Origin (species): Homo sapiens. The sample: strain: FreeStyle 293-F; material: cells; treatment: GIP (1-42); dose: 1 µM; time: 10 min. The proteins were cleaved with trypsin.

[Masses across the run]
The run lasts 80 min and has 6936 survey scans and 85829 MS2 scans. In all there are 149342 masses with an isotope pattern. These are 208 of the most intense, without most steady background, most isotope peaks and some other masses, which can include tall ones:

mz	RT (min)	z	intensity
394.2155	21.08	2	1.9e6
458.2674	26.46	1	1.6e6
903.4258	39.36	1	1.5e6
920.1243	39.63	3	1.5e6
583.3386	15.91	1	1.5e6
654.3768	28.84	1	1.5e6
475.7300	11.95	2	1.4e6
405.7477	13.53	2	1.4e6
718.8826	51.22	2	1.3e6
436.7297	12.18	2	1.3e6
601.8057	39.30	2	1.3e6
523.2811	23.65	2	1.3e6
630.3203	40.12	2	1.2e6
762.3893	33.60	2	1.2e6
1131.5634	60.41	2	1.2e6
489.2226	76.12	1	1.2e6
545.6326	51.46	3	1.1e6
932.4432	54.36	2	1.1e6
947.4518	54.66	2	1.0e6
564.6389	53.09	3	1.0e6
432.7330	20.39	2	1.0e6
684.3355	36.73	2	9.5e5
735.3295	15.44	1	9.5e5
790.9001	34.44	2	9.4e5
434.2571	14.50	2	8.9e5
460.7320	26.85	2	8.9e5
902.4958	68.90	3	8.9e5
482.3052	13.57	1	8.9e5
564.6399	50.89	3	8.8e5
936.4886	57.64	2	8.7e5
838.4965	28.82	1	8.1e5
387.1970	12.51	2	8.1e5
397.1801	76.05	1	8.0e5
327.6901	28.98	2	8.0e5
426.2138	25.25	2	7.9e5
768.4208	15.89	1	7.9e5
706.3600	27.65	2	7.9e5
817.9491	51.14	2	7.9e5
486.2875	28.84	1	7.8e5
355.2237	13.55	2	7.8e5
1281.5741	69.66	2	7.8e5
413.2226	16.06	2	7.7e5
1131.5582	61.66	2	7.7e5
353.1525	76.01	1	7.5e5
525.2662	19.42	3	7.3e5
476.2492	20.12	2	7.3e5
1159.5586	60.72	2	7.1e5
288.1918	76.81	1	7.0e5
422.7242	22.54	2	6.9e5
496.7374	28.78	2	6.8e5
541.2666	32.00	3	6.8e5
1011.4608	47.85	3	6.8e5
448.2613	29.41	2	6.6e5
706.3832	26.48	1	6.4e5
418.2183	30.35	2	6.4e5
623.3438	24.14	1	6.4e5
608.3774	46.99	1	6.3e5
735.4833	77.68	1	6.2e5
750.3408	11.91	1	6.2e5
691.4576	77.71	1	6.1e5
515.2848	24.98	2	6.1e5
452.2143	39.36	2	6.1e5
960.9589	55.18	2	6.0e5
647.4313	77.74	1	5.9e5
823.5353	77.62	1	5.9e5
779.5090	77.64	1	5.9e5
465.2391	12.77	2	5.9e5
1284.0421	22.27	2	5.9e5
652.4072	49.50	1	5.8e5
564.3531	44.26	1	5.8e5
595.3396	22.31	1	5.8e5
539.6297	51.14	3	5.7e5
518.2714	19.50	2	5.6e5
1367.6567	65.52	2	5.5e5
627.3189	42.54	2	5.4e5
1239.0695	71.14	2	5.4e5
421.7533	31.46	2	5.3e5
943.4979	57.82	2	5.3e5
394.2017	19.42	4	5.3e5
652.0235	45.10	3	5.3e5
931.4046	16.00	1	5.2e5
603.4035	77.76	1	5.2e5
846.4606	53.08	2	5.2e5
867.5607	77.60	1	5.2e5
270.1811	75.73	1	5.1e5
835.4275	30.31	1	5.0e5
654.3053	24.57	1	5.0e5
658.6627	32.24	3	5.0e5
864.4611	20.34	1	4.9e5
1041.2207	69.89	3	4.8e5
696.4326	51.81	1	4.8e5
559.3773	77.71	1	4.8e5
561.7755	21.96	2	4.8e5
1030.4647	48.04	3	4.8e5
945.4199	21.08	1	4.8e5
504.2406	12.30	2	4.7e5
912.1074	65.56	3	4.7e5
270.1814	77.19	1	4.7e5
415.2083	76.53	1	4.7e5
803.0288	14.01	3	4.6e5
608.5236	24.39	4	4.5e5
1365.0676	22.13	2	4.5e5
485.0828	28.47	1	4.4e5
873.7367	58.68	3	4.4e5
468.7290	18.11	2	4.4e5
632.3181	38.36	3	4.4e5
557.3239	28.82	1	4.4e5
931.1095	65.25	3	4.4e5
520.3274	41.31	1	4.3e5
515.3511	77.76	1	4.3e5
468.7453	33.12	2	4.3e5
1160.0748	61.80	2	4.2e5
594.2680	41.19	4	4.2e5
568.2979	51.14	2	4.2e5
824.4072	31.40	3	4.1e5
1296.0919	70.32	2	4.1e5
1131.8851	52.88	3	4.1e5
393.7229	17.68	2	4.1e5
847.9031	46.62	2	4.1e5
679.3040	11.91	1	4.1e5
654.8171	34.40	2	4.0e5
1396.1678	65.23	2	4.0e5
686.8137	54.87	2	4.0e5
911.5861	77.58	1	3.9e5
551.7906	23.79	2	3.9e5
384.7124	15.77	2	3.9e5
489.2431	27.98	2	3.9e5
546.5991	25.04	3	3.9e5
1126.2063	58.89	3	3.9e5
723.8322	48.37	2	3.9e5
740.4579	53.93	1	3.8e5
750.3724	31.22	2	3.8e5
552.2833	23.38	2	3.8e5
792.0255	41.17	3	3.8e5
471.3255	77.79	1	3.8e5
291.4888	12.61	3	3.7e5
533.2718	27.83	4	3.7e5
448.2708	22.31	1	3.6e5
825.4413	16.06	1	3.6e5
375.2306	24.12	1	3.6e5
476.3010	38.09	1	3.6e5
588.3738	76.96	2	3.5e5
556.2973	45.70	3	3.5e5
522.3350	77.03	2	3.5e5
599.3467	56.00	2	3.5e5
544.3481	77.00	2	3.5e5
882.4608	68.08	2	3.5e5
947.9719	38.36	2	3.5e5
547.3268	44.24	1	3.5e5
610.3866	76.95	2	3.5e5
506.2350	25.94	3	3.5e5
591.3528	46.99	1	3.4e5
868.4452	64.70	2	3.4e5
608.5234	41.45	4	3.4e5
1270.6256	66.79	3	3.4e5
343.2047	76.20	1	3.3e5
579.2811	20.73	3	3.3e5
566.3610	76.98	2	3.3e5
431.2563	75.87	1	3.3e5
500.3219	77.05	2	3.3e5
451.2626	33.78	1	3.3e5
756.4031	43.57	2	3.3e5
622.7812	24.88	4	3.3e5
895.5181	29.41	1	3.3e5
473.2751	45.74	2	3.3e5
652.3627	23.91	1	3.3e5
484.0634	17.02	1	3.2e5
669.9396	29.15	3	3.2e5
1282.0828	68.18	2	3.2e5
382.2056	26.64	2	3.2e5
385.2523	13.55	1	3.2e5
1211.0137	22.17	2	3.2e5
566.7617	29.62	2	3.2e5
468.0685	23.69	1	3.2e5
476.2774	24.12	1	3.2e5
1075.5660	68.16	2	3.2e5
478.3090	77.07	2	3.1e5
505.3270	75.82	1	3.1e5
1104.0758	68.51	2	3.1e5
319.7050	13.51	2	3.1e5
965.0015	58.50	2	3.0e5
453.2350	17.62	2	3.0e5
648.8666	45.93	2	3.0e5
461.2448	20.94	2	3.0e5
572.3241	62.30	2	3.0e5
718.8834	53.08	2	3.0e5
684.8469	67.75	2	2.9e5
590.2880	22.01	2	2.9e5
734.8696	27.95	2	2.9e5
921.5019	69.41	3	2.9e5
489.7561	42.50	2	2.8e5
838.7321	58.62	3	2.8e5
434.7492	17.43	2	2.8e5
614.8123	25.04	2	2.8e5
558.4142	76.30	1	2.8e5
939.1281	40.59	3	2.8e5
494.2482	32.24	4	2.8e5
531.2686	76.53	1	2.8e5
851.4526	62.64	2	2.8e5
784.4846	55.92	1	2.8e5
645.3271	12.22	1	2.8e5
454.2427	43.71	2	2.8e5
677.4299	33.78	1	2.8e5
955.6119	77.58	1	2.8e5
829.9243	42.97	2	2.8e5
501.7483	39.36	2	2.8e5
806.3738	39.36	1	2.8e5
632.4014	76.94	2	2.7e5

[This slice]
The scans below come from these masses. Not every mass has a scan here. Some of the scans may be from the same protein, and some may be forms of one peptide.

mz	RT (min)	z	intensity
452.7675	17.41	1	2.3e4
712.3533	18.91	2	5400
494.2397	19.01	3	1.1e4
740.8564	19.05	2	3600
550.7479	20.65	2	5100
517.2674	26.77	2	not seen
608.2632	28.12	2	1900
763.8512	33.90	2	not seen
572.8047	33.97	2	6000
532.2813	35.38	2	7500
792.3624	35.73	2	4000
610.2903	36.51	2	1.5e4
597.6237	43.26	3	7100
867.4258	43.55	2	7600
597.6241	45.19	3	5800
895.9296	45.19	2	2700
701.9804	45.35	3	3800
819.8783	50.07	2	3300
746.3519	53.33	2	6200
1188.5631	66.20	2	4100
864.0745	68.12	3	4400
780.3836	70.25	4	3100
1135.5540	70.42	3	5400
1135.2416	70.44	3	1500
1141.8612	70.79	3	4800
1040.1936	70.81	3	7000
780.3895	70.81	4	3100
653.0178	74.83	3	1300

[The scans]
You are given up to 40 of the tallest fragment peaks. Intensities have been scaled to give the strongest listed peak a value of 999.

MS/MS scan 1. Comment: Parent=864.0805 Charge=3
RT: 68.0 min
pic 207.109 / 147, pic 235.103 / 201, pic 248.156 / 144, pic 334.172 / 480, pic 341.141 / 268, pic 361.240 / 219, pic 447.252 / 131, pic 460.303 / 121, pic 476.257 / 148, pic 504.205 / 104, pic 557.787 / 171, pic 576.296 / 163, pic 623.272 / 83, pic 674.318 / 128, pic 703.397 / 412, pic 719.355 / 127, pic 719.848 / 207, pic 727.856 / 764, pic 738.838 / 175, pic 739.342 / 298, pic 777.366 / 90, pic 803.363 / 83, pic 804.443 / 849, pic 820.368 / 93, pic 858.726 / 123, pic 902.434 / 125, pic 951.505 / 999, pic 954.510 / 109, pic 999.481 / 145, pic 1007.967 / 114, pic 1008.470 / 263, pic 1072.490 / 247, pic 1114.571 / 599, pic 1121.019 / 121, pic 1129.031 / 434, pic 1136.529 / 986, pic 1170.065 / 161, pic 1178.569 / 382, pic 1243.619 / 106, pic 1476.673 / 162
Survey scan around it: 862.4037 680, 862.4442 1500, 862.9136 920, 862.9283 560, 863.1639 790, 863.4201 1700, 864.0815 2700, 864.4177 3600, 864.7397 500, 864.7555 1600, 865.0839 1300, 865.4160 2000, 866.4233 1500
Rank 1: SFVLEFHFEPNEYFTNEVLTK
ID confidence: very strong, 99%
Protein: Nucleosome assembly protein 1-like 1 (NAP1L1, P55209)
Marked peaks: 951.505 [y8] | 1136.529 [b9] | 804.443 [y7] | 727.856 [y12^2+] | 1114.571 [y9] | 334.172 [b3] | 1129.031 [y18^2+] | 703.397 [y6] | 1178.569 [y19^2+] | 739.342 [b12^2+ isotope] | 341.141 [internal EPN] | 1008.470 [y16^2+ isotope] | 1072.490 [y17^2+] | 361.240 [y3] | 235.103 [b2] | 738.838 [b12^2+] | 557.787 [y9^2+] | 576.296 [b5] | 1476.673 [b12] | 1170.065 [y19-NH3^2+] | 476.257 [y8^2+] | 207.109 [a2] | 248.156 [y2] | 447.252 [b4] | 674.318 [b11^2+] | 719.355 [y12-NH3^2+] | 460.303 [y4] | 1007.967 [y16^2+] | 1243.619 [y10] | 504.205 [internal PNEY] | 820.368 [b13^2+]

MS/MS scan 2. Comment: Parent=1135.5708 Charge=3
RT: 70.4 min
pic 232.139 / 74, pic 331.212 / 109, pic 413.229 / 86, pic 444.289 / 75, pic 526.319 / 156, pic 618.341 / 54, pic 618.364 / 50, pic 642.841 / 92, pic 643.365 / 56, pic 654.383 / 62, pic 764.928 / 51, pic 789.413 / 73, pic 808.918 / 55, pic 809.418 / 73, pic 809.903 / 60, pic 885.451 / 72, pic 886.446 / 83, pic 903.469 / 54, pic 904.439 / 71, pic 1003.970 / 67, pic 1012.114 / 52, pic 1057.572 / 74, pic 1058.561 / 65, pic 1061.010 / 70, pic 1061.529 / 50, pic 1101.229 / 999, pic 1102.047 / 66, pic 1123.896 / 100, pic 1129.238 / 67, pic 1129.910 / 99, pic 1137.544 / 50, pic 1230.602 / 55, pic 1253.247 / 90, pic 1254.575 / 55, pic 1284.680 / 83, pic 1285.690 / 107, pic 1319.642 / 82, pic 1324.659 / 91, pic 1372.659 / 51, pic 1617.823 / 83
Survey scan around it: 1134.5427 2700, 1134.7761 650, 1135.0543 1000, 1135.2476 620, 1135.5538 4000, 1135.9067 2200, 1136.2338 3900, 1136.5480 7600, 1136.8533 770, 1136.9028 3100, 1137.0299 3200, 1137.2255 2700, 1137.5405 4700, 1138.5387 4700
Rank 1: ILASWTNSAIQVLESSSPSLTDSLNGNSSIVGR via the M+1 peak
ID confidence: very weak, 25%
Not ruled out: ILASWTNSAIQVLESSSPSLTDSLN(deam)GNSSIVGR (very weak, 10%); something unlisted (moderate, 65%)
The extra dalton could be deamidation or an isotope peak.
Protein: tRNA (32-2'-O)-methyltransferase regulator THADA (THADA, Q6YHU6), if the peptide is right
Marked peaks under the best match: 331.212 [y3] | 1285.690 [b12 isotope] | 886.446 [y9-NH3] | 1284.680 [b12] | 1319.642 [y13] | 444.289 [y4] | 232.139 [y2] | 1057.572 [b10] | 809.418 [y16^2+ isotope] | 789.413 [y8] | 885.451 [y9-H2O] | 1129.238 [parent-H2O^3+] | 1003.970 [y20^2+] | 808.918 [y16^2+] | 903.469 [y9] | 618.364 [y6]

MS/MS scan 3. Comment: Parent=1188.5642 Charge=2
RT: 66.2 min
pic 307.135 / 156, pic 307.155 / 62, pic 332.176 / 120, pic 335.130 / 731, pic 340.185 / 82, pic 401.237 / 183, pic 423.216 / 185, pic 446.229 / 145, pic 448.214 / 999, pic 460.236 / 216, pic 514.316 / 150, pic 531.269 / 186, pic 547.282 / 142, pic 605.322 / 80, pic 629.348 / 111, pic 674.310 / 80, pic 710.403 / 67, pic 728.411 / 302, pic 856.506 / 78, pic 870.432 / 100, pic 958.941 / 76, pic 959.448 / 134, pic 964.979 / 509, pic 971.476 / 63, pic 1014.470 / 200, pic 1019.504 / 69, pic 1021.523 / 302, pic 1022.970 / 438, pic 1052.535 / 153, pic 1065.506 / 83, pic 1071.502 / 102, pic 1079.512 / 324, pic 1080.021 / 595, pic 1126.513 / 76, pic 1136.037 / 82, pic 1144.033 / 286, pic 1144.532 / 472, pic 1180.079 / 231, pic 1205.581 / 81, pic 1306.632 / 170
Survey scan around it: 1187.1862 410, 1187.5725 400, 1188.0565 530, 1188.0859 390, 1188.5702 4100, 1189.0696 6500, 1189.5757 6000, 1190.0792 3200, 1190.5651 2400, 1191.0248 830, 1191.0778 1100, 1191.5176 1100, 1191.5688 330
Rank 1: SSILLDVKPWDDETDMAQLEA
ID confidence: very strong, 99%
Protein: Elongation factor 1-delta (EEF1D, P29692)
Marked peaks: 1080.021 [b19^2+ isotope] | 1144.532 [b20^2+ isotope] | 1022.970 [b18^2+] | 1079.512 [b19^2+] | 728.411 [b7] | 1144.033 [b20^2+] | 460.236 [y4] | 531.269 [y5] | 401.237 [b4] | 514.316 [b5] | 959.448 [b17^2+ isotope] | 332.176 [y3] | 629.348 [b6] | 1136.037 [y20-H2O^2+] | 856.506 [b8] | 958.941 [b17^2+] | 710.403 [b7-H2O]

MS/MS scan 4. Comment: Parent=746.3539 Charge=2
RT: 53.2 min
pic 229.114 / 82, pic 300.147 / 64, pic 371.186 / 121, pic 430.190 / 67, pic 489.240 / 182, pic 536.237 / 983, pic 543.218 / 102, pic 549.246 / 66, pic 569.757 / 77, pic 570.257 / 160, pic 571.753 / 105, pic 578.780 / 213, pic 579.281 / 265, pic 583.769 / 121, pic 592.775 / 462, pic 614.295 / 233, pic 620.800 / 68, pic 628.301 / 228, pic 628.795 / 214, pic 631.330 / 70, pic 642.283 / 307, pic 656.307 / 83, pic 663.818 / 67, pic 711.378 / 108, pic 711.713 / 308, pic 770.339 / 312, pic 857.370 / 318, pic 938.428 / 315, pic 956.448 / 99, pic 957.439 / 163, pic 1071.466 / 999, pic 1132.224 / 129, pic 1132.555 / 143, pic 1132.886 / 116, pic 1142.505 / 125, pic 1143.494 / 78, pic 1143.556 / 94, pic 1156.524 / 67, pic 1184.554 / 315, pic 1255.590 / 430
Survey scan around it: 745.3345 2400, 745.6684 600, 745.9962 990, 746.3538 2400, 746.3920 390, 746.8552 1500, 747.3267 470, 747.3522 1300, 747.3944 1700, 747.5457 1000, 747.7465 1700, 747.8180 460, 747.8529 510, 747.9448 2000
Rank 1: FEEHVQSVDIAAF
ID confidence: very strong, 99%
Protein: Elongation factor 1-delta (EEF1D, P29692)
Marked peaks: 1071.466 [b9] | 536.237 [b9^2+] | 592.775 [b10^2+] | 1255.590 [b11] | 857.370 [b7] | 1184.554 [b10] | 938.428 [b8-H2O] | 770.339 [b6] | 642.283 [b5] | 628.301 [b11^2+] | 583.769 [b10-H2O^2+] | 543.218 [b4] | 956.448 [b8] | 430.190 [internal QSVD] | 663.818 [b12^2+]

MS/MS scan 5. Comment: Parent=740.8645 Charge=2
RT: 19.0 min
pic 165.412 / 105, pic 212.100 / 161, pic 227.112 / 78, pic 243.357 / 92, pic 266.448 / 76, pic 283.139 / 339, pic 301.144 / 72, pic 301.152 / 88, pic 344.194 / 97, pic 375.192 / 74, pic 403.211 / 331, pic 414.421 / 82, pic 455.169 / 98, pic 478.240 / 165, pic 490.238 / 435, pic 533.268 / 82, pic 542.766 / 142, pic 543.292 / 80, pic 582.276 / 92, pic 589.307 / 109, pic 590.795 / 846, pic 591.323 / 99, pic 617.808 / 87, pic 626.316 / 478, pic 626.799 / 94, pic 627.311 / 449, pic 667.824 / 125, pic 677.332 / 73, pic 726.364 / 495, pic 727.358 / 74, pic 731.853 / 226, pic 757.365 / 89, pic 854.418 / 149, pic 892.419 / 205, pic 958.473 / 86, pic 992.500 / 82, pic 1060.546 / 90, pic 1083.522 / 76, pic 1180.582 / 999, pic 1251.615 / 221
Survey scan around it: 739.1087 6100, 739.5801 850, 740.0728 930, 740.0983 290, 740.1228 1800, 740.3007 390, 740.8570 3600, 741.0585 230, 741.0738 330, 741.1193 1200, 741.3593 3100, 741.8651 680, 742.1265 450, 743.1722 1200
Rank 1: (cam)-ATAPQTQHVSPMR
ID confidence: moderate, 70%
Not ruled out: something unlisted (very weak, 30%)
Protein: Elongation factor 1-delta (EEF1D, P29692), if the peptide is right
Marked peaks: 1180.582 [y10] | 590.795 [y10^2+] | 726.364 [y6] | 626.316 [y11^2+] | 627.311 [b6] | 490.238 [y4] | 283.139 [b3-H2O] | 403.211 [y3] | 731.853 [parent-H2O^2+] | 1251.615 [y11] | 892.419 [b8] | 478.240 [y8^2+] | 212.100 [b2-H2O] | 854.418 [y7] | 667.824 [y12-H2O^2+] | 589.307 [y5] | 582.276 [y10-NH3^2+] | 301.152 [b3] | 617.808 [y11-NH3^2+] | 533.268 [y9-H2O^2+] | 1083.522 [y9]

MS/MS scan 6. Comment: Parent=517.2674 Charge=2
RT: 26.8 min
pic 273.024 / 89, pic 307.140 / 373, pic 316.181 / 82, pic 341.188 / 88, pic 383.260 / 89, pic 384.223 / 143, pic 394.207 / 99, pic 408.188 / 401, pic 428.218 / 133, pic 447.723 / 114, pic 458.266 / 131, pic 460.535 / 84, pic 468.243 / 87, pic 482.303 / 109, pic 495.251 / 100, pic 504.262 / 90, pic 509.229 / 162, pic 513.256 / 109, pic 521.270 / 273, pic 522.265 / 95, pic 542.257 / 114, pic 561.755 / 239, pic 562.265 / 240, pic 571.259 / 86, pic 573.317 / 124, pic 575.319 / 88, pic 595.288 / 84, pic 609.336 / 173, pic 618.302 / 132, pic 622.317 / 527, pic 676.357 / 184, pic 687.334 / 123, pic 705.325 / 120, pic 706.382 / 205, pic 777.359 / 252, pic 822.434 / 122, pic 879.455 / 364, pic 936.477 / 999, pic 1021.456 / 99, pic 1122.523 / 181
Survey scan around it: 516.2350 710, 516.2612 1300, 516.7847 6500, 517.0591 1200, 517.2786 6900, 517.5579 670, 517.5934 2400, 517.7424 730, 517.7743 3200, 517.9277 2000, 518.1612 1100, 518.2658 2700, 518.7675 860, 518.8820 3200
Rank 1: PSKAEITC(cam)K
ID confidence: very strong, 99%
Protein: Filamin-C (FLNC, Q14315)
Marked peaks: 936.477 [y8] | 408.188 [y3] | 307.140 [y2] | 521.270 [y4] | 384.223 [b4] | 513.256 [b5] | 495.251 [b5-H2O]

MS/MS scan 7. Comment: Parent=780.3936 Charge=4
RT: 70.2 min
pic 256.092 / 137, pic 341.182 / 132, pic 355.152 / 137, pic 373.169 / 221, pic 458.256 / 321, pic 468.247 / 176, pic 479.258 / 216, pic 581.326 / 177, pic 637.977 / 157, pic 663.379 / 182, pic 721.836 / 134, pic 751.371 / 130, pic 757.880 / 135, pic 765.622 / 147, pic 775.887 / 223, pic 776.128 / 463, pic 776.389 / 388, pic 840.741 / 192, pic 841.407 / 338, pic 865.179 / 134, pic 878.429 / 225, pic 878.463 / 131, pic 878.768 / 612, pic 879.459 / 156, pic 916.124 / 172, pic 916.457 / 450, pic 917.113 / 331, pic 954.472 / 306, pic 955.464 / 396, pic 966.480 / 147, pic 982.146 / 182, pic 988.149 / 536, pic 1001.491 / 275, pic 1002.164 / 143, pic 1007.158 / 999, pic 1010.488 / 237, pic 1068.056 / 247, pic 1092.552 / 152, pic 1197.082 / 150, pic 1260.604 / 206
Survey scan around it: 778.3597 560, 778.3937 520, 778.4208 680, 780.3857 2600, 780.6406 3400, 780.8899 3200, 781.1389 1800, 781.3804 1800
Rank 1: VGTDLLEEEITKFEEH(cam)VQSVDIAAFNK
ID confidence: very weak, 25%
Not ruled out: VGTDLLEEEITKFEE(cam)HVQSVDIAAFNK (very weak, 5%); something unlisted (moderate, 70%)
Too few site-determining ions to place the modification firmly.
Protein: Elongation factor 1-delta (EEF1D, P29692), if the peptide is right
Marked peaks under the best match: 1007.158 [y26^3+] | 878.768 [y22^3+ isotope] | 988.149 [y25^3+] | 776.128 [parent-NH3^4+] | 916.457 [y23^3+ isotope] | 955.464 [b16-H2O^2+] | 954.472 [y24^3+] | 1001.491 [y17-H2O^2+] | 1010.488 [y17^2+] | 878.429 [y22^3+] | 775.887 [parent-H2O^4+] | 373.169 [b4] | 479.258 [y4] | 1260.604 [y21^2+] | 840.741 [y21^3+] | 663.379 [y6] | 581.326 [b6-H2O] | 468.247 [b5-H2O] | 916.124 [y23^3+] | 1092.552 [y10] | 355.152 [b4-H2O] | 757.880 [y13^2+]

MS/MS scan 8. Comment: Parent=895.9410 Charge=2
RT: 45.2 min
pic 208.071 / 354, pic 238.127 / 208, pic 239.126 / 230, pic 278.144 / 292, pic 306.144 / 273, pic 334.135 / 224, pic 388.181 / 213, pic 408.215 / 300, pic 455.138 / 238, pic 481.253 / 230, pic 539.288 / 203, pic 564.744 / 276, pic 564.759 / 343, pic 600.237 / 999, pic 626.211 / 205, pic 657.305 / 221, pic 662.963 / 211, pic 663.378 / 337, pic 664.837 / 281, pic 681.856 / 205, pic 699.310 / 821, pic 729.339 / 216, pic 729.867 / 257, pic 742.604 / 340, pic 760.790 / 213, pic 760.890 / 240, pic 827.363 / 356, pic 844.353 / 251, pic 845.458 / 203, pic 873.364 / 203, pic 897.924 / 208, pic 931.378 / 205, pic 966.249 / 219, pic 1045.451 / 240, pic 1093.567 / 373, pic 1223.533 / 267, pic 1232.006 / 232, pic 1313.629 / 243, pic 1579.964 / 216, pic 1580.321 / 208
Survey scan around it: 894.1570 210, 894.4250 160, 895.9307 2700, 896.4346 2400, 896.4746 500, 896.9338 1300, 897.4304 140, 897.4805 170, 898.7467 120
Rank 1: (cam)-FEEHVQSVDIAAFNK
ID confidence: very weak, 35%
Not ruled out: something unlisted (moderate, 65%)
Protein: Elongation factor 1-delta (EEF1D, P29692), if the peptide is right
Marked peaks: 600.237 [b4] | 699.310 [b5] | 827.363 [b6] | 564.759 [b9^2+] | 663.378 [y6] | 408.215 [y3] | 664.837 [y12^2+] | 306.144 [a2] | 334.135 [b2]

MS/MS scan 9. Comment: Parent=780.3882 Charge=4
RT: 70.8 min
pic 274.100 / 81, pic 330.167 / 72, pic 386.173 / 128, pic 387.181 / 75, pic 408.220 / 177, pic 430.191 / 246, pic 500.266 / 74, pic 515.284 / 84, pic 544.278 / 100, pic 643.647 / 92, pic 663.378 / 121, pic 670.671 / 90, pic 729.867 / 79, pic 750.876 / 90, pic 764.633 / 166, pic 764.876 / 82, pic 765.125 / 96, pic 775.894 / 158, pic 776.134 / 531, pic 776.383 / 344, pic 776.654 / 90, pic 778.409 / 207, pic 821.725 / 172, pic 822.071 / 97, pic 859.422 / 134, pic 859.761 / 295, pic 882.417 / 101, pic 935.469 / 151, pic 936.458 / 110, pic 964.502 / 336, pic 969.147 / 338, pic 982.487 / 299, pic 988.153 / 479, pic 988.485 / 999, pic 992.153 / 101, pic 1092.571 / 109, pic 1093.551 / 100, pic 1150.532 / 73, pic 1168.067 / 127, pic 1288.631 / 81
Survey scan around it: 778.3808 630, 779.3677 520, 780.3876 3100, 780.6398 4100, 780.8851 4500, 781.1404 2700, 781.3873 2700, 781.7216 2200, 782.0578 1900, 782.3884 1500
Rank 1: (cam)-VGTDLLEEEITKFEEHVQSVDIAAFNK
ID confidence: very weak, 30%
Not ruled out: something unlisted (moderate, 70%)
Protein: Elongation factor 1-delta (EEF1D, P29692), if the peptide is right
Marked peaks: 988.485 [y26^3+ isotope] | 776.134 [parent-NH3^4+] | 988.153 [y26^3+] | 776.383 [parent-NH3^4+ isotope] | 969.147 [y25^3+] | 964.502 [y9] | 859.761 [y22^3+ isotope] | 430.191 [b4] | 778.409 [y7] | 408.220 [y3] | 821.725 [y21^3+] | 775.894 [parent-H2O^4+] | 935.469 [y24^3+] | 859.422 [y22^3+] | 663.378 [y6] | 1092.571 [y10] | 274.100 [internal GTD] | 1288.631 [y22^2+]

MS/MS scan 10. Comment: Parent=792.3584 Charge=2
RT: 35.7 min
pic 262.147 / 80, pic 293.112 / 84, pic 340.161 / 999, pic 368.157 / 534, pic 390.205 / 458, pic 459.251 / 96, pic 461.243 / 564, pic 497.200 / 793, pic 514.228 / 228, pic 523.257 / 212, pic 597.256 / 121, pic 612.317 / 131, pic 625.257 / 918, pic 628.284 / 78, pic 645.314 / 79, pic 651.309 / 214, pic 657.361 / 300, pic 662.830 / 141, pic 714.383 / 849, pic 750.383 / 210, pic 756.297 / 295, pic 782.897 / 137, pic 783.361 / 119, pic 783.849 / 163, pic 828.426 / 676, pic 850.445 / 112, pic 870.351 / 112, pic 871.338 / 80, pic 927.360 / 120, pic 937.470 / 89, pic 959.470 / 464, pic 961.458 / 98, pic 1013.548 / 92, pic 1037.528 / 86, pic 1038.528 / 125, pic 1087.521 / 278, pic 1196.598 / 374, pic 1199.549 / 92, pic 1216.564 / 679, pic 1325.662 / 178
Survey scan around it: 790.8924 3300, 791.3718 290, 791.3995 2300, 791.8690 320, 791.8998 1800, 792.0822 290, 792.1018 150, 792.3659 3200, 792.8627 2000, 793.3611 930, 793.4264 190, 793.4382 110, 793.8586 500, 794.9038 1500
Rank 1: (cam)-FYEQMNGPVAGASR
ID confidence: moderate, 70%
Not ruled out: something unlisted (very weak, 30%)
Protein: Elongation factor 1-delta (EEF1D, P29692), if the peptide is right
Marked peaks: 340.161 [a2] | 625.257 [b4] | 714.383 [y8] | 497.200 [b3] | 1216.564 [y12] | 828.426 [y9] | 461.243 [y5] | 368.157 [b2] | 959.470 [y10] | 390.205 [y4] | 657.361 [y7] | 756.297 [b5] | 1087.521 [y11] | 783.849 [parent-NH3^2+] | 927.360 [b7] | 783.361 [parent-H2O^2+] | 1199.549 [y12-NH3] | 293.112 [internal YE] | 262.147 [y2]

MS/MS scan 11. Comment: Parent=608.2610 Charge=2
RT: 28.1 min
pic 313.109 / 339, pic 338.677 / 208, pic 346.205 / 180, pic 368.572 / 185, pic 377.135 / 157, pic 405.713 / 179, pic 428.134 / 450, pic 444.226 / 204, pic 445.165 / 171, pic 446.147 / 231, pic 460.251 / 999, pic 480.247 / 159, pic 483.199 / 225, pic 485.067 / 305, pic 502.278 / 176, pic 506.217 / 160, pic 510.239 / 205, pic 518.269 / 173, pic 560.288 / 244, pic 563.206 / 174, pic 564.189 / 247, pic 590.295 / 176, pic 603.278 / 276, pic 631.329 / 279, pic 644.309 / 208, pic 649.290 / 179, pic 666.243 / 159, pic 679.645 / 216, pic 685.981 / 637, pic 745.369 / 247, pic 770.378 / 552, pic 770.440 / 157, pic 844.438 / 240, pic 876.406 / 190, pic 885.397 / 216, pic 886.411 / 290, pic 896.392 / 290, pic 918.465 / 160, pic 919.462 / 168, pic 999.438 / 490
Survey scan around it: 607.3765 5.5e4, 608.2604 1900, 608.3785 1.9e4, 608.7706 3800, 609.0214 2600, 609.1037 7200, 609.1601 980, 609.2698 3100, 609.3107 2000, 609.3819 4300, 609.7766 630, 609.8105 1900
Rank 1: DTNDYFNQAK
ID confidence: very strong, 99%
Protein: tRNA (32-2'-O)-methyltransferase regulator THADA (THADA, Q6YHU6)
Marked peaks: 460.251 [y4] | 770.378 [y6] | 999.438 [y8] | 428.134 [b4-H2O] | 313.109 [b3-H2O] | 446.147 [b4] | 885.397 [y7] | 346.205 [y3] | 590.295 [y5-NH3]

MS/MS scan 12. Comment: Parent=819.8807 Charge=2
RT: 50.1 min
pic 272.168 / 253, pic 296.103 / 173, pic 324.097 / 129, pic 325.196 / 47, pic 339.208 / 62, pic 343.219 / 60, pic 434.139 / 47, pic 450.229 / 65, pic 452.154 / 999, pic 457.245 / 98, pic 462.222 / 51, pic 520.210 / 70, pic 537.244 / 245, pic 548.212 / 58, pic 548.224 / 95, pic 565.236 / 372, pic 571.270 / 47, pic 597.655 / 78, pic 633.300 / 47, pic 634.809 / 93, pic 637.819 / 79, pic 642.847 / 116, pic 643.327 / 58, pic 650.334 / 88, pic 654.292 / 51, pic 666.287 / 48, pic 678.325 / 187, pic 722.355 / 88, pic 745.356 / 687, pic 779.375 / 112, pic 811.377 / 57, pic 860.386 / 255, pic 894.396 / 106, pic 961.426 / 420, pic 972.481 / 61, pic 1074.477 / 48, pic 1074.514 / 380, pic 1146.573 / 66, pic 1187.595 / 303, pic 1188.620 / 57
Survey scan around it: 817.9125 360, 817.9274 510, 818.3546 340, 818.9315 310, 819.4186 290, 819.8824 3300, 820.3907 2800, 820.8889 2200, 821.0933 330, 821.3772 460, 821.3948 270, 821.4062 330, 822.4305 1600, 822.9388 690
Rank 1: C(cam)YQILTDPNFDPR
ID confidence: very strong, 99%
Protein: Importin-8 (IPO8, O15397)
Marked peaks: 452.154 [b3] | 745.356 [y6] | 961.426 [y8] | 1074.514 [y9] | 565.236 [b4] | 1187.595 [y10] | 860.386 [y7] | 272.168 [y2] | 537.244 [a4] | 678.325 [b5] | 296.103 [a2] | 324.097 [b2] | 779.375 [b6] | 894.396 [b7] | 548.212 [b4-NH3] | 811.377 [parent-NH3^2+] | 434.139 [b3-H2O]

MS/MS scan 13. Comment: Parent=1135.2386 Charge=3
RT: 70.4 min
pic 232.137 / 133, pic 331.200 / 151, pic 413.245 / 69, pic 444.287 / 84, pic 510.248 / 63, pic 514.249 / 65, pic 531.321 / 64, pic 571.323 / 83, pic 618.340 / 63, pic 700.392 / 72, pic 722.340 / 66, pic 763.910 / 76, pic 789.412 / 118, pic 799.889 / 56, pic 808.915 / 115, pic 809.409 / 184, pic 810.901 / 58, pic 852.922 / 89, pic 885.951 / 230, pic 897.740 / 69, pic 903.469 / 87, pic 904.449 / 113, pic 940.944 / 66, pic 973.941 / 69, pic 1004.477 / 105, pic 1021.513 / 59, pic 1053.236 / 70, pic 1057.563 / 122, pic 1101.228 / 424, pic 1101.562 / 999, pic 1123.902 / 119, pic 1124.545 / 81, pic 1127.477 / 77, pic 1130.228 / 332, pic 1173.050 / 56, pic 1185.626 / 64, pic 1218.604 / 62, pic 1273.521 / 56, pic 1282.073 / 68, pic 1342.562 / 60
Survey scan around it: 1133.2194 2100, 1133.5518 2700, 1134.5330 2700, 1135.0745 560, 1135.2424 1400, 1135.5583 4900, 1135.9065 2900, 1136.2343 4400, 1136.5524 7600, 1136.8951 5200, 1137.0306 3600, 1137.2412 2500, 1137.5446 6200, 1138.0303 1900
Rank 1: ILASWTNSAIQVLESSSPSLTDSLNGNSSIVGR
ID confidence: strong, 90%
Protein: tRNA (32-2'-O)-methyltransferase regulator THADA (THADA, Q6YHU6)
Marked peaks: 1101.562 [y22-NH3^2+] | 232.137 [y2] | 1057.563 [b10] | 789.412 [y8] | 808.915 [y16^2+] | 903.469 [y9] | 444.287 [y4] | 571.323 [b5] | 514.249 [internal PSLTD] | 531.321 [y5] | 1185.626 [b11] | 1218.604 [y12]

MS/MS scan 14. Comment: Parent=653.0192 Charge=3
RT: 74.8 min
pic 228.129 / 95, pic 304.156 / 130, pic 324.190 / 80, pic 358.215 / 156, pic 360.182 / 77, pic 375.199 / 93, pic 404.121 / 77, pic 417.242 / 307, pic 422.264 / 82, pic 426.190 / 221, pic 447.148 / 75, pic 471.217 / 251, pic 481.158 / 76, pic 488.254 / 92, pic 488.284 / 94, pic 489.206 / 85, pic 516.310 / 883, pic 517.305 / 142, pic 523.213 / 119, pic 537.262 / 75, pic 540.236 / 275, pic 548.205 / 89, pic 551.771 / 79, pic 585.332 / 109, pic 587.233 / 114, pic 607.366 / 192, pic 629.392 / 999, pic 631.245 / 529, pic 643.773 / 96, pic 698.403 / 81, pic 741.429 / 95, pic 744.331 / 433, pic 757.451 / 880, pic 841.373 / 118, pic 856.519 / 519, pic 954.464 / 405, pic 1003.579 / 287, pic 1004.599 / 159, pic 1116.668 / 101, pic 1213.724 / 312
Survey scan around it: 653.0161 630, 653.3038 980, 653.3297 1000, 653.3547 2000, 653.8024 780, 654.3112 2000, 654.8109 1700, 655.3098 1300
Rank 1: (cam)-GIDQC(cam)IPLFVQLVLER
ID confidence: moderate, 70%
Not ruled out: something unlisted (very weak, 30%)
Protein: Importin-8 (IPO8, O15397), if the peptide is right
Marked peaks: 629.392 [y5] | 516.310 [y4] | 757.451 [y6] | 631.245 [b5] | 856.519 [y7] | 744.331 [b6] | 954.464 [b8] | 1213.724 [y10] | 417.242 [y3] | 1003.579 [y8] | 471.217 [b4] | 607.366 [y10^2+] | 304.156 [y2] | 841.373 [b7] | 585.332 [internal PLFVQ] | 1116.668 [y9] | 228.129 [b2] | 488.284 [internal LFVQ] | 375.199 [internal FVQ] | 404.121 [internal DQC(cam)]

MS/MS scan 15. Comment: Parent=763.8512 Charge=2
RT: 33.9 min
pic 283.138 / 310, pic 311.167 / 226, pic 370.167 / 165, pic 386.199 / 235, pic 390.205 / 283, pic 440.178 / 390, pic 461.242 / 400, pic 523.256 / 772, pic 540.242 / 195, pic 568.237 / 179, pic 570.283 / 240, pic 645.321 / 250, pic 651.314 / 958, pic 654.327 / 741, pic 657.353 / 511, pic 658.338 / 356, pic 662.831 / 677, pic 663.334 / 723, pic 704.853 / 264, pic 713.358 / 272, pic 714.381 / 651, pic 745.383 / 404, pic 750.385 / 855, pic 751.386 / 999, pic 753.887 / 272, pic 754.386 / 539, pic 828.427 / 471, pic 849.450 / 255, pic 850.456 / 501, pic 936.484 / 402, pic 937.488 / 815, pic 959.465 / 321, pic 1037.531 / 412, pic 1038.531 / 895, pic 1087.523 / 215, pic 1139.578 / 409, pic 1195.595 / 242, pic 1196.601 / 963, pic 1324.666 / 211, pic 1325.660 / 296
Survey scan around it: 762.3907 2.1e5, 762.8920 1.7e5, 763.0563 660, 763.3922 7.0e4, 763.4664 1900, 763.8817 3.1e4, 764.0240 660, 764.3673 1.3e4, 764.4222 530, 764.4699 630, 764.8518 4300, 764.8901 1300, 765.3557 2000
Rank 1: FYEQMNGPVAGASR
ID confidence: strong, 90%
Protein: Elongation factor 1-delta (EEF1D, P29692)
Marked peaks: 714.381 [y8] | 828.427 [y9] | 461.242 [y5] | 440.178 [b3] | 959.465 [y10] | 283.138 [a2] | 390.205 [y4] | 1087.523 [y11] | 540.242 [a4] | 568.237 [b4]
Probably mixed in: VTQGTTSVVQSFNR, 2+, precursor 762.39. Ions: 386.199 [b4] | 523.256 [y4] | 651.314 [y5] | 750.385 [y6] | 849.450 [y7] | 936.484 [y8] | 1037.531 [y9] | 1195.595 [y11]

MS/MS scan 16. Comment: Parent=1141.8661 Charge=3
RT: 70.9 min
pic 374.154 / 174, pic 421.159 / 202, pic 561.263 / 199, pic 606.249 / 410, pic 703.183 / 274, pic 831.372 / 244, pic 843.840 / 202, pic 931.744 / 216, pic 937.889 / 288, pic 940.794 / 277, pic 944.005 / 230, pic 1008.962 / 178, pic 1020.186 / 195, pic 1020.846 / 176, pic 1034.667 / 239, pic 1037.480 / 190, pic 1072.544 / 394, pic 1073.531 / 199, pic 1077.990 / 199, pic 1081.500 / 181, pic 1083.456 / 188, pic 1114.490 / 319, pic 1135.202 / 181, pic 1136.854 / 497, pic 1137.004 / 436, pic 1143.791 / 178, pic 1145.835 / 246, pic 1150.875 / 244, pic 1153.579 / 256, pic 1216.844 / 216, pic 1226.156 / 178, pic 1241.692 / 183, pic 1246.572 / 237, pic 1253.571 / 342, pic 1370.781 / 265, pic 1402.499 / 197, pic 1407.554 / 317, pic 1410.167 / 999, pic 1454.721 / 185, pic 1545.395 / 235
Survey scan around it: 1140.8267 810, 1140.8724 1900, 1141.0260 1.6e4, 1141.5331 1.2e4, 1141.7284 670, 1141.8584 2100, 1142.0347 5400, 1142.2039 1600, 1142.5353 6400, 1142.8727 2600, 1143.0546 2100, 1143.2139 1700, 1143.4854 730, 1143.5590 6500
Rank 1: FSDAGQPMSFVLEFHFEPNEYFTNEVLTK
ID confidence: weak, 55%
Not ruled out: something unlisted (weak, 45%)
Protein: Nucleosome assembly protein 1-like 1 (NAP1L1, P55209), if the peptide is right
Marked peaks: 606.249 [b6] | 1454.721 [y12]

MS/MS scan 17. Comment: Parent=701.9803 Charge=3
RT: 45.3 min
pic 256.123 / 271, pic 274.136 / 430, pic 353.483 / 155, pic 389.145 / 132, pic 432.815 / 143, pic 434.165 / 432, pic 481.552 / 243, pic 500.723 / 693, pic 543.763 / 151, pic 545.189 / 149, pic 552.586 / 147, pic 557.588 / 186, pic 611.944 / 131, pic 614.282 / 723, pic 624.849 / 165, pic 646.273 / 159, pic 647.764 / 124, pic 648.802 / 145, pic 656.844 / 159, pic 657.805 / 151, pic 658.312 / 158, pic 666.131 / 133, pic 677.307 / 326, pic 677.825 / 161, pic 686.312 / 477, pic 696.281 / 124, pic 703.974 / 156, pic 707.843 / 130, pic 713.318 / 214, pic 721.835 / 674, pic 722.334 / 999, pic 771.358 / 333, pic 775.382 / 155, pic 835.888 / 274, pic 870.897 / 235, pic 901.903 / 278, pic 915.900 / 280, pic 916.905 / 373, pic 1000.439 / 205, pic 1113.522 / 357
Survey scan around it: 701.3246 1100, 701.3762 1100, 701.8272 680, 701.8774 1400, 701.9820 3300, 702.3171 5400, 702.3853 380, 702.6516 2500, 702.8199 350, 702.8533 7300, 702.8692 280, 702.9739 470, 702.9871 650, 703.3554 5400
Rank 1: HPH(cam)DIIDDINSGAVEC(cam)PAS
ID confidence: very weak, 25%
Not ruled out: H(cam)PHDIIDDINSGAVEC(cam)PAS (very weak, 25%); HPHDIID(cam)DINSGAVEC(cam)PAS (very weak, 5%); HPHDIIDD(cam)INSGAVEC(cam)PAS (very weak, 5%); something unlisted (weak, 40%)
Too few site-determining ions to place the modification firmly.
Protein: Large ribosomal subunit protein uL11 (RPL12, P30050), if the peptide is right
Marked peaks under the best match: 722.334 [b13^2+ isotope] | 614.282 [b10^2+] | 500.723 [b8^2+] | 721.835 [b13^2+] | 686.312 [b12^2+] | 434.165 [y4] | 274.136 [y3] | 1113.522 [b9] | 771.358 [b14^2+] | 677.307 [b12-H2O^2+] | 915.900 [b16^2+] | 835.888 [b15^2+] | 256.123 [y3-H2O] | 713.318 [b13-NH3^2+] | 1000.439 [b8] | 658.312 [b11^2+ isotope] | 657.805 [b11^2+] | 545.189 [y5-H2O] | 648.802 [b11-H2O^2+] | 389.145 [internal VEC(cam)]

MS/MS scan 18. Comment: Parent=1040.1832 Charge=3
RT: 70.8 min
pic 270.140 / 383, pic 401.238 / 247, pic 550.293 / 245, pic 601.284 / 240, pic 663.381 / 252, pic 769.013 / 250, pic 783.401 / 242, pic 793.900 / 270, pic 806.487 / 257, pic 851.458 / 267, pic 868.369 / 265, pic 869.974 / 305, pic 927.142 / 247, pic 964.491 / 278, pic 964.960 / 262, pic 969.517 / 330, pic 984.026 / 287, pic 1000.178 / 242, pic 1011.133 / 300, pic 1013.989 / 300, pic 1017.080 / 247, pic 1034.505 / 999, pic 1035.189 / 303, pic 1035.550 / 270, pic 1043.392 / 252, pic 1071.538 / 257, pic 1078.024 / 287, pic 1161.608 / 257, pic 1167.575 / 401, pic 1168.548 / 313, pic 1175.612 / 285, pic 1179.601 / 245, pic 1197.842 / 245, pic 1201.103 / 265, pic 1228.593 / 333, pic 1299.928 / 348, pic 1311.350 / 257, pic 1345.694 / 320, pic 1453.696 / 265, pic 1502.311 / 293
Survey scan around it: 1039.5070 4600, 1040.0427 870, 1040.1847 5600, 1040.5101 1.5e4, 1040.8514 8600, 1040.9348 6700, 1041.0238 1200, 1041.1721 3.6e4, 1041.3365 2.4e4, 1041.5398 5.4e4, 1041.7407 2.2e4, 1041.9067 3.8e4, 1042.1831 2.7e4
Rank 1: not identified

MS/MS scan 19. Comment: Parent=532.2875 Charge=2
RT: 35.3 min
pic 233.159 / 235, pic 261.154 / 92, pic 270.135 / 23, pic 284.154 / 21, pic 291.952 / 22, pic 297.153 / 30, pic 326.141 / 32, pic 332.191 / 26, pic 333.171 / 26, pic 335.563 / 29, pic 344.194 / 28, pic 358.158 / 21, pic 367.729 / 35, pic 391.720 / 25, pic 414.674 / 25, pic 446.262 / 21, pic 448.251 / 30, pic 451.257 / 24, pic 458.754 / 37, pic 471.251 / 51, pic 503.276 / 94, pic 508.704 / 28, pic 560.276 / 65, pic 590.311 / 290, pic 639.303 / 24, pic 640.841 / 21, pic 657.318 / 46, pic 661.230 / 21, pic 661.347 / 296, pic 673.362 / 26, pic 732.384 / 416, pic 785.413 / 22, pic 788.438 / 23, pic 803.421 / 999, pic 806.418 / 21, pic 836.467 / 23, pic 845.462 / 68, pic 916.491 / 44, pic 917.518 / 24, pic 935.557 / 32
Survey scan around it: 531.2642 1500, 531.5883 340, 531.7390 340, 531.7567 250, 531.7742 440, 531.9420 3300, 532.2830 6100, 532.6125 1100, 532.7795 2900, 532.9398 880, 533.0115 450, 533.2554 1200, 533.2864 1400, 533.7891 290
Rank 1: FLAAASGLGEK
ID confidence: very strong, 99%
Protein: tRNA (32-2'-O)-methyltransferase regulator THADA (THADA, Q6YHU6)
Marked peaks: 803.421 [y9] | 732.384 [y8] | 661.347 [y7] | 590.311 [y6] | 233.159 [a2] | 503.276 [y5] | 261.154 [b2] | 916.491 [y10] | 458.754 [y10^2+] | 333.171 [y3] | 332.191 [b3] | 788.438 [b9] | 785.413 [y9-H2O] | 446.262 [y4]

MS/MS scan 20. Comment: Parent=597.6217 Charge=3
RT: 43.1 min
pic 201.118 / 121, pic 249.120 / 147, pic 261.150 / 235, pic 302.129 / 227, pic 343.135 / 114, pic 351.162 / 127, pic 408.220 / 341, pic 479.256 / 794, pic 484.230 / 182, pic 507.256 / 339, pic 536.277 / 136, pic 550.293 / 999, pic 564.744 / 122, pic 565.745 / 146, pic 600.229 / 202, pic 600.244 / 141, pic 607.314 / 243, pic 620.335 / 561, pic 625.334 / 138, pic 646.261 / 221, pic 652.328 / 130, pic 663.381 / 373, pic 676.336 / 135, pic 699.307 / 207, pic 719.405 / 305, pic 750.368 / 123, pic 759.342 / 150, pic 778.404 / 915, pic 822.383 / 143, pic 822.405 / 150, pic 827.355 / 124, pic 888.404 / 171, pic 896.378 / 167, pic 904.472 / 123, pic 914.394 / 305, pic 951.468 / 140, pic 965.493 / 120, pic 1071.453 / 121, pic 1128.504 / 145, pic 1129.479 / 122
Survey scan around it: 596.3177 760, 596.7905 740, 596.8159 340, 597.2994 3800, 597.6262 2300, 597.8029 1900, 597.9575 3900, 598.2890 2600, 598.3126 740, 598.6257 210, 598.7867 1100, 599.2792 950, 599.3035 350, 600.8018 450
Rank 1: FEEH(cam)VQSVDIAAFNK
ID confidence: weak, 40%
Not ruled out: (cam)-FEEHVQSVDIAAFNK (very weak, 15%); FE(cam)EHVQSVDIAAFNK (very weak, 10%); FEE(cam)HVQSVDIAAFNK (very weak, 10%); something unlisted (very weak, 25%)
Too few site-determining ions to place the modification firmly.
Protein: Elongation factor 1-delta (EEF1D, P29692), if the peptide is right
Marked peaks under the best match: 550.293 [y5] | 778.404 [y7] | 479.256 [y4] | 663.381 [y6] | 408.220 [y3] | 914.394 [b7] | 261.150 [y2] | 699.307 [b5] | 896.378 [b7-H2O] | 822.405 [y14^2+] | 249.120 [a2] | 1128.504 [b9] | 600.244 [b4] | 827.355 [b6] | 564.744 [b9^2+]

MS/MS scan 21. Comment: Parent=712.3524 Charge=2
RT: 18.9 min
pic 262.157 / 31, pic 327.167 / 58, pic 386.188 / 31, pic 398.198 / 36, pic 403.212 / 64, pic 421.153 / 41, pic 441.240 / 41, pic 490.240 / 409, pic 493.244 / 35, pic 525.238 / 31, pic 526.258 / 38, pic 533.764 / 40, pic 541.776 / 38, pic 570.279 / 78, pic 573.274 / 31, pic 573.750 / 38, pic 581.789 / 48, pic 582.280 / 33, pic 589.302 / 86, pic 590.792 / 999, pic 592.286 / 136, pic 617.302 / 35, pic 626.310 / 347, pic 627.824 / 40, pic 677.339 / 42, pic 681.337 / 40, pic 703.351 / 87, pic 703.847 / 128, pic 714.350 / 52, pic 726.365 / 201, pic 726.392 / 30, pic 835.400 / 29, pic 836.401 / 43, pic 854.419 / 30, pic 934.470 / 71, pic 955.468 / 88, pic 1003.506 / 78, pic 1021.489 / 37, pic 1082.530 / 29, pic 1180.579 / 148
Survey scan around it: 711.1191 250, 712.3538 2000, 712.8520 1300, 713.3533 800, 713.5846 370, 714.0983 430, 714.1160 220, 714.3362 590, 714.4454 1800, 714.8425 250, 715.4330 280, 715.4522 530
Rank 1: ATAPQTQHVSPMR
ID confidence: very strong, 99%
Protein: Elongation factor 1-delta (EEF1D, P29692)
Marked peaks: 590.792 [y10^2+] | 490.240 [y4] | 626.310 [y11^2+] | 726.365 [y6] | 1180.579 [y10] | 703.847 [parent-NH3^2+] | 955.468 [y8] | 703.351 [parent-H2O^2+] | 589.302 [y5] | 570.279 [b6] | 934.470 [b9] | 403.212 [y3] | 581.789 [y10-H2O^2+] | 836.401 [y7-H2O] | 1021.489 [b10] | 398.198 [internal TAPQ] | 617.302 [y11-H2O^2+] | 582.280 [y10-NH3^2+] | 386.188 [y3-NH3] | 854.419 [y7] | 835.400 [b8]

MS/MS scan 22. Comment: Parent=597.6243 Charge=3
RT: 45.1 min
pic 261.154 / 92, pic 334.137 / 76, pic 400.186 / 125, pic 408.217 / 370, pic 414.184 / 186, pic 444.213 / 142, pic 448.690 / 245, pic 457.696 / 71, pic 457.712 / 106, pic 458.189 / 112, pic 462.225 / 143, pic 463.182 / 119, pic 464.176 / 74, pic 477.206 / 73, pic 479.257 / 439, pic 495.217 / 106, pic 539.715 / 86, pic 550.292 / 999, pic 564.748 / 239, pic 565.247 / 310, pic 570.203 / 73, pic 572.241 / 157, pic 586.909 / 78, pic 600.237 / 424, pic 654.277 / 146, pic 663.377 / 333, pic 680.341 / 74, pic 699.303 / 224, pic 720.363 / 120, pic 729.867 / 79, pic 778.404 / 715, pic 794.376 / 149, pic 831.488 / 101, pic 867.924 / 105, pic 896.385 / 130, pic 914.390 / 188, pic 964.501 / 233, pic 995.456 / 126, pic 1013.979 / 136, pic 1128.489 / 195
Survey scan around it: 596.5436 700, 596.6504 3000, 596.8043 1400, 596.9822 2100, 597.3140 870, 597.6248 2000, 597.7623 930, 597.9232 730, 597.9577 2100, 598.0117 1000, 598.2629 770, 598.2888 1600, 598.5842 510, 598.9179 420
Rank 1: (cam)-FEEHVQSVDIAAFNK
ID confidence: moderate, 65%
Not ruled out: something unlisted (very weak, 35%)
Protein: Elongation factor 1-delta (EEF1D, P29692), if the peptide is right
Marked peaks: 550.292 [y5] | 778.404 [y7] | 479.257 [y4] | 600.237 [b4] | 408.217 [y3] | 663.377 [y6] | 565.247 [b9^2+ isotope] | 448.690 [b7-H2O^2+] | 564.748 [b9^2+] | 964.501 [y9] | 699.303 [b5] | 1128.489 [b9] | 914.390 [b7] | 414.184 [b6^2+] | 572.241 [a4] | 462.225 [y4-NH3] | 896.385 [b7-H2O] | 995.456 [b8-H2O] | 720.363 [y13-H2O^2+] | 463.182 [b3] | 495.217 [internal EEHV] | 261.154 [y2] | 334.137 [b2] | 457.696 [b7^2+]

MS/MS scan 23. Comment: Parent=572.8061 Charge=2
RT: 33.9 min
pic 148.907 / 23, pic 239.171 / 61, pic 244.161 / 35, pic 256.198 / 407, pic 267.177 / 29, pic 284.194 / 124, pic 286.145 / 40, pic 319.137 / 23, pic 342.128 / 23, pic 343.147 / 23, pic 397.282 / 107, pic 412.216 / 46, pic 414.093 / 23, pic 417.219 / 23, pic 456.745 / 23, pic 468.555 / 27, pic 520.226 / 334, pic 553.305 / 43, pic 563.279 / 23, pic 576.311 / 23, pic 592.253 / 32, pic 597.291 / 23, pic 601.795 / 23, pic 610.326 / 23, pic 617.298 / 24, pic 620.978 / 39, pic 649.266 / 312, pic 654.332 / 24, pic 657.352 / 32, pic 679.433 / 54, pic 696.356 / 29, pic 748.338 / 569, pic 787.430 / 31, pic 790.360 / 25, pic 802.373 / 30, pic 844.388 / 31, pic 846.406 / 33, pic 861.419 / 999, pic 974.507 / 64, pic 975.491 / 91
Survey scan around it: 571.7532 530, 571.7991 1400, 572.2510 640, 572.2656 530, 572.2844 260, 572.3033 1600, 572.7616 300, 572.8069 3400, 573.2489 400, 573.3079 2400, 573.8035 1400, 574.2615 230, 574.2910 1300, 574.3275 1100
Rank 1: (cam)-LIIVEGC(cam)QR
ID confidence: strong, 85%
Not ruled out: something unlisted (very weak, 15%)
Protein: Sodium/potassium-transporting ATPase subunit alpha-1 (ATP1A1, P05023) (or a close relative)
Marked peaks: 861.419 [y7] | 748.338 [y6] | 256.198 [a2] | 520.226 [y4] | 649.266 [y5] | 284.194 [b2] | 397.282 [b3] | 974.507 [y8] | 286.145 [y2-NH3] | 844.388 [y7-NH3]

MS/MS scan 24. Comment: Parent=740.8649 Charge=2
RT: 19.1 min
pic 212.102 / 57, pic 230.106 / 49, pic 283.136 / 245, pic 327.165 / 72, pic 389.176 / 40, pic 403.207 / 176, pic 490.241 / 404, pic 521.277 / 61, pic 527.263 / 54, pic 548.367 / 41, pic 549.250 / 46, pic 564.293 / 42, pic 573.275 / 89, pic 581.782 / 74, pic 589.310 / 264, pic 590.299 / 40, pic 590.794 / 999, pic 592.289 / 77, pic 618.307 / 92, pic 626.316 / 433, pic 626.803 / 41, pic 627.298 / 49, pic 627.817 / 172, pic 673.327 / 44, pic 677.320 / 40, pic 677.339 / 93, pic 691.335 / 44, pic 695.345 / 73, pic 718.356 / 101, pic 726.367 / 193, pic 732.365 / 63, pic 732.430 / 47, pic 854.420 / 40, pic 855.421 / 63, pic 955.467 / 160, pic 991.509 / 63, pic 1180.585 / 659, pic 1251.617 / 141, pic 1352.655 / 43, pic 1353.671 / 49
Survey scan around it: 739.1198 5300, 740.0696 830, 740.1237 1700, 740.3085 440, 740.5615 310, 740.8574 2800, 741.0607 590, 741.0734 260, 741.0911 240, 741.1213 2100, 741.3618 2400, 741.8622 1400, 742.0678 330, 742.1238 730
Compared with scan 21, this peptide measures about 57.03 Da heavier. Recurring here: scan 21's y4, y5, y6, y7, y8, y10, y10^2+ and y11^2+. Moved by the same mass: that scan's b6 to 627.298, b9 to 991.509.
Rank 1: (cam)-ATAPQTQHVSPMR
ID confidence: strong, 85%
Not ruled out: something unlisted (very weak, 15%)
Protein: Elongation factor 1-delta (EEF1D, P29692)
Marked peaks: 590.794 [y10^2+] | 1180.585 [y10] | 626.316 [y11^2+] | 490.241 [y4] | 589.310 [y5] | 283.136 [b3-H2O] | 726.367 [y6] | 403.207 [y3] | 955.467 [y8] | 1251.617 [y11] | 581.782 [y10-H2O^2+] | 327.165 [internal PQT] | 732.365 [parent-NH3^2+] | 991.509 [b9] | 212.102 [b2-H2O] | 627.298 [b6] | 1352.655 [y12] | 854.420 [y7]

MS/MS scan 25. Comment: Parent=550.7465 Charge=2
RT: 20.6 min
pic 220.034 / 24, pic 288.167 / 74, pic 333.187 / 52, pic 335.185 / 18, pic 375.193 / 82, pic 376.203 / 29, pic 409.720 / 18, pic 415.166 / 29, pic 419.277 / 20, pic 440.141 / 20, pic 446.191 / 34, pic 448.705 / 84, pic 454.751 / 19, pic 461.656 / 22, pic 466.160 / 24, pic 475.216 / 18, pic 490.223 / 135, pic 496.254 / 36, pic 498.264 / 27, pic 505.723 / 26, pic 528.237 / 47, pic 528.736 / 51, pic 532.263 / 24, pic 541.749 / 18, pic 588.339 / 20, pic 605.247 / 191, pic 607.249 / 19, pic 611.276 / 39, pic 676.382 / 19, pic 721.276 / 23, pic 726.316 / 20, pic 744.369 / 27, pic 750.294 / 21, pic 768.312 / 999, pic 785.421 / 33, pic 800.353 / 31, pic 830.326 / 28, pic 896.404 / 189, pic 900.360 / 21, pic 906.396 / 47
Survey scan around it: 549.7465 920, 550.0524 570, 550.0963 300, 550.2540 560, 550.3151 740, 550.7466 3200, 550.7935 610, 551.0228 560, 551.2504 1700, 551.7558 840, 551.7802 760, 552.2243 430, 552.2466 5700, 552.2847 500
Rank 1: (cam)-FKYDDAER
ID confidence: strong, 85%
Not ruled out: something unlisted (very weak, 15%)
Protein: Elongation factor 1-delta (EEF1D, P29692)
Marked peaks: 768.312 [y6] | 605.247 [y5] | 896.404 [y7] | 490.223 [y4] | 448.705 [y7^2+] | 375.193 [y3] | 333.187 [b2] | 611.276 [b4] | 496.254 [b3] | 750.294 [y6-H2O] | 541.749 [parent-H2O^2+]

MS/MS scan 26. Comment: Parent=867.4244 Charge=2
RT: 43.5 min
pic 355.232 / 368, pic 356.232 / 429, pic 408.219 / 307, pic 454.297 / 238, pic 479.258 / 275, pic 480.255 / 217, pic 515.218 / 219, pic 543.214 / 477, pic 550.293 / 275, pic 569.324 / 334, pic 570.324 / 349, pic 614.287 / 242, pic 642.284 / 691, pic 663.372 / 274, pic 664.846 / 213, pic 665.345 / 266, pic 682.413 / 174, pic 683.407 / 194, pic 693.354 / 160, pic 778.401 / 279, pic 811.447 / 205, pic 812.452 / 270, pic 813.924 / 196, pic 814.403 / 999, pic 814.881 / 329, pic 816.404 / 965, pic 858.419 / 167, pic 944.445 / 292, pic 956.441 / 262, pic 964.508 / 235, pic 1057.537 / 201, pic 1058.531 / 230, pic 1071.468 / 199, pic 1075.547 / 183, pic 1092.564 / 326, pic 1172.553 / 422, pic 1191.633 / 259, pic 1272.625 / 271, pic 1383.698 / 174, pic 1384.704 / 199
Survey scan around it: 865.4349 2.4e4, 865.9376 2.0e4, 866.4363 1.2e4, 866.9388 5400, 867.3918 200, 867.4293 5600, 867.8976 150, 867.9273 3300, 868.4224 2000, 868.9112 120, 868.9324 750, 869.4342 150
Against scan 4, this peptide measures about 242.14 Da heavier. The peaks in common include scan 4's b4, b5, b8 and b9.
Rank 1: FEEHVQSVDIAAFNK
ID confidence: very strong, 99%
Protein: Elongation factor 1-delta (EEF1D, P29692)
Marked peaks: 642.284 [b5] | 543.214 [b4] | 1092.564 [y10] | 408.219 [y3] | 778.401 [y7] | 479.258 [y4] | 550.293 [y5] | 663.372 [y6] | 665.345 [y12^2+ isotope] | 956.441 [b8] | 1191.633 [y11] | 614.287 [a5] | 964.508 [y9] | 515.218 [a4] | 664.846 [y12^2+] | 1071.468 [b9] | 1075.547 [y10-NH3] | 858.419 [parent-H2O^2+]

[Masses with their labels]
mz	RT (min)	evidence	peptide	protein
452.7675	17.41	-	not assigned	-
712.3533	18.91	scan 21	ATAPQTQHVSPMR	EEF1D
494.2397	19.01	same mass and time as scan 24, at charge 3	(cam)-ATAPQTQHVSPMR	EEF1D
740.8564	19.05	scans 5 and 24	(cam)-ATAPQTQHVSPMR	EEF1D
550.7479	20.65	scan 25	(cam)-FKYDDAER	EEF1D
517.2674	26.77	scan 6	PSKAEITC(cam)K	FLNC
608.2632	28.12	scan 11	DTNDYFNQAK	THADA
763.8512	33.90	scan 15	FYEQMNGPVAGASR	EEF1D
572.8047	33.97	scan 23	(cam)-LIIVEGC(cam)QR	ATP1A1 (or a close relative)
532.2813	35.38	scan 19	FLAAASGLGEK	THADA
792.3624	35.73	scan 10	(cam)-FYEQMNGPVAGASR (uncertain)	EEF1D, if the peptide is right
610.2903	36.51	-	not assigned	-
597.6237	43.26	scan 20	FEEH(cam)VQSVDIAAFNK (only a guess)	EEF1D, if the peptide is right
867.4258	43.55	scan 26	FEEHVQSVDIAAFNK	EEF1D
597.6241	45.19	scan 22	(cam)-FEEHVQSVDIAAFNK (uncertain)	EEF1D, if the peptide is right
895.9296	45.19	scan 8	(cam)-FEEHVQSVDIAAFNK (only a guess)	EEF1D, if the peptide is right
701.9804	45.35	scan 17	HPH(cam)DIIDDINSGAVEC(cam)PAS (only a guess)	RPL12, if the peptide is right
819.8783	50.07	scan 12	C(cam)YQILTDPNFDPR	IPO8
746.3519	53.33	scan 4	FEEHVQSVDIAAF	EEF1D
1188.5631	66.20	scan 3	SSILLDVKPWDDETDMAQLEA	EEF1D
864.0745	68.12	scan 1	SFVLEFHFEPNEYFTNEVLTK	NAP1L1
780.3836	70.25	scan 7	VGTDLLEEEITKFEEH(cam)VQSVDIAAFNK (only a guess)	EEF1D, if the peptide is right
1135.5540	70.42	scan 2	ILASWTNSAIQVLESSSPSLTDSLNGNSSIVGR via the M+1 peak (only a guess)	THADA, if the peptide is right
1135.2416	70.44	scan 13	ILASWTNSAIQVLESSSPSLTDSLNGNSSIVGR	THADA
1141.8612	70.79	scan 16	FSDAGQPMSFVLEFHFEPNEYFTNEVLTK (uncertain)	NAP1L1, if the peptide is right
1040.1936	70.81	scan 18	not assigned	-
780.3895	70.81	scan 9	(cam)-VGTDLLEEEITKFEEHVQSVDIAAFNK (only a guess)	EEF1D, if the peptide is right
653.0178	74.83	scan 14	(cam)-GIDQC(cam)IPLFVQLVLER (uncertain)	IPO8, if the peptide is right

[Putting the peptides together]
- Scans 3, 4, 15, 21, 24, 25 and 26: 6 peptides of Elongation factor 1-delta (EEF1D, P29692). These scans cover residues 16-23, 25-38, 124-136, 196-216 and 266-280 of its 281 residues. Scans 5, 7, 8, 9, 10, 20 and 22 may belong here too.
- Scans 11, 13 and 19: 3 peptides of tRNA (32-2'-O)-methyltransferase regulator THADA (THADA, Q6YHU6). These scans cover residues 359-391, 999-1008 and 1568-1578 of its 1953 residues. Scan 2 may belong here too.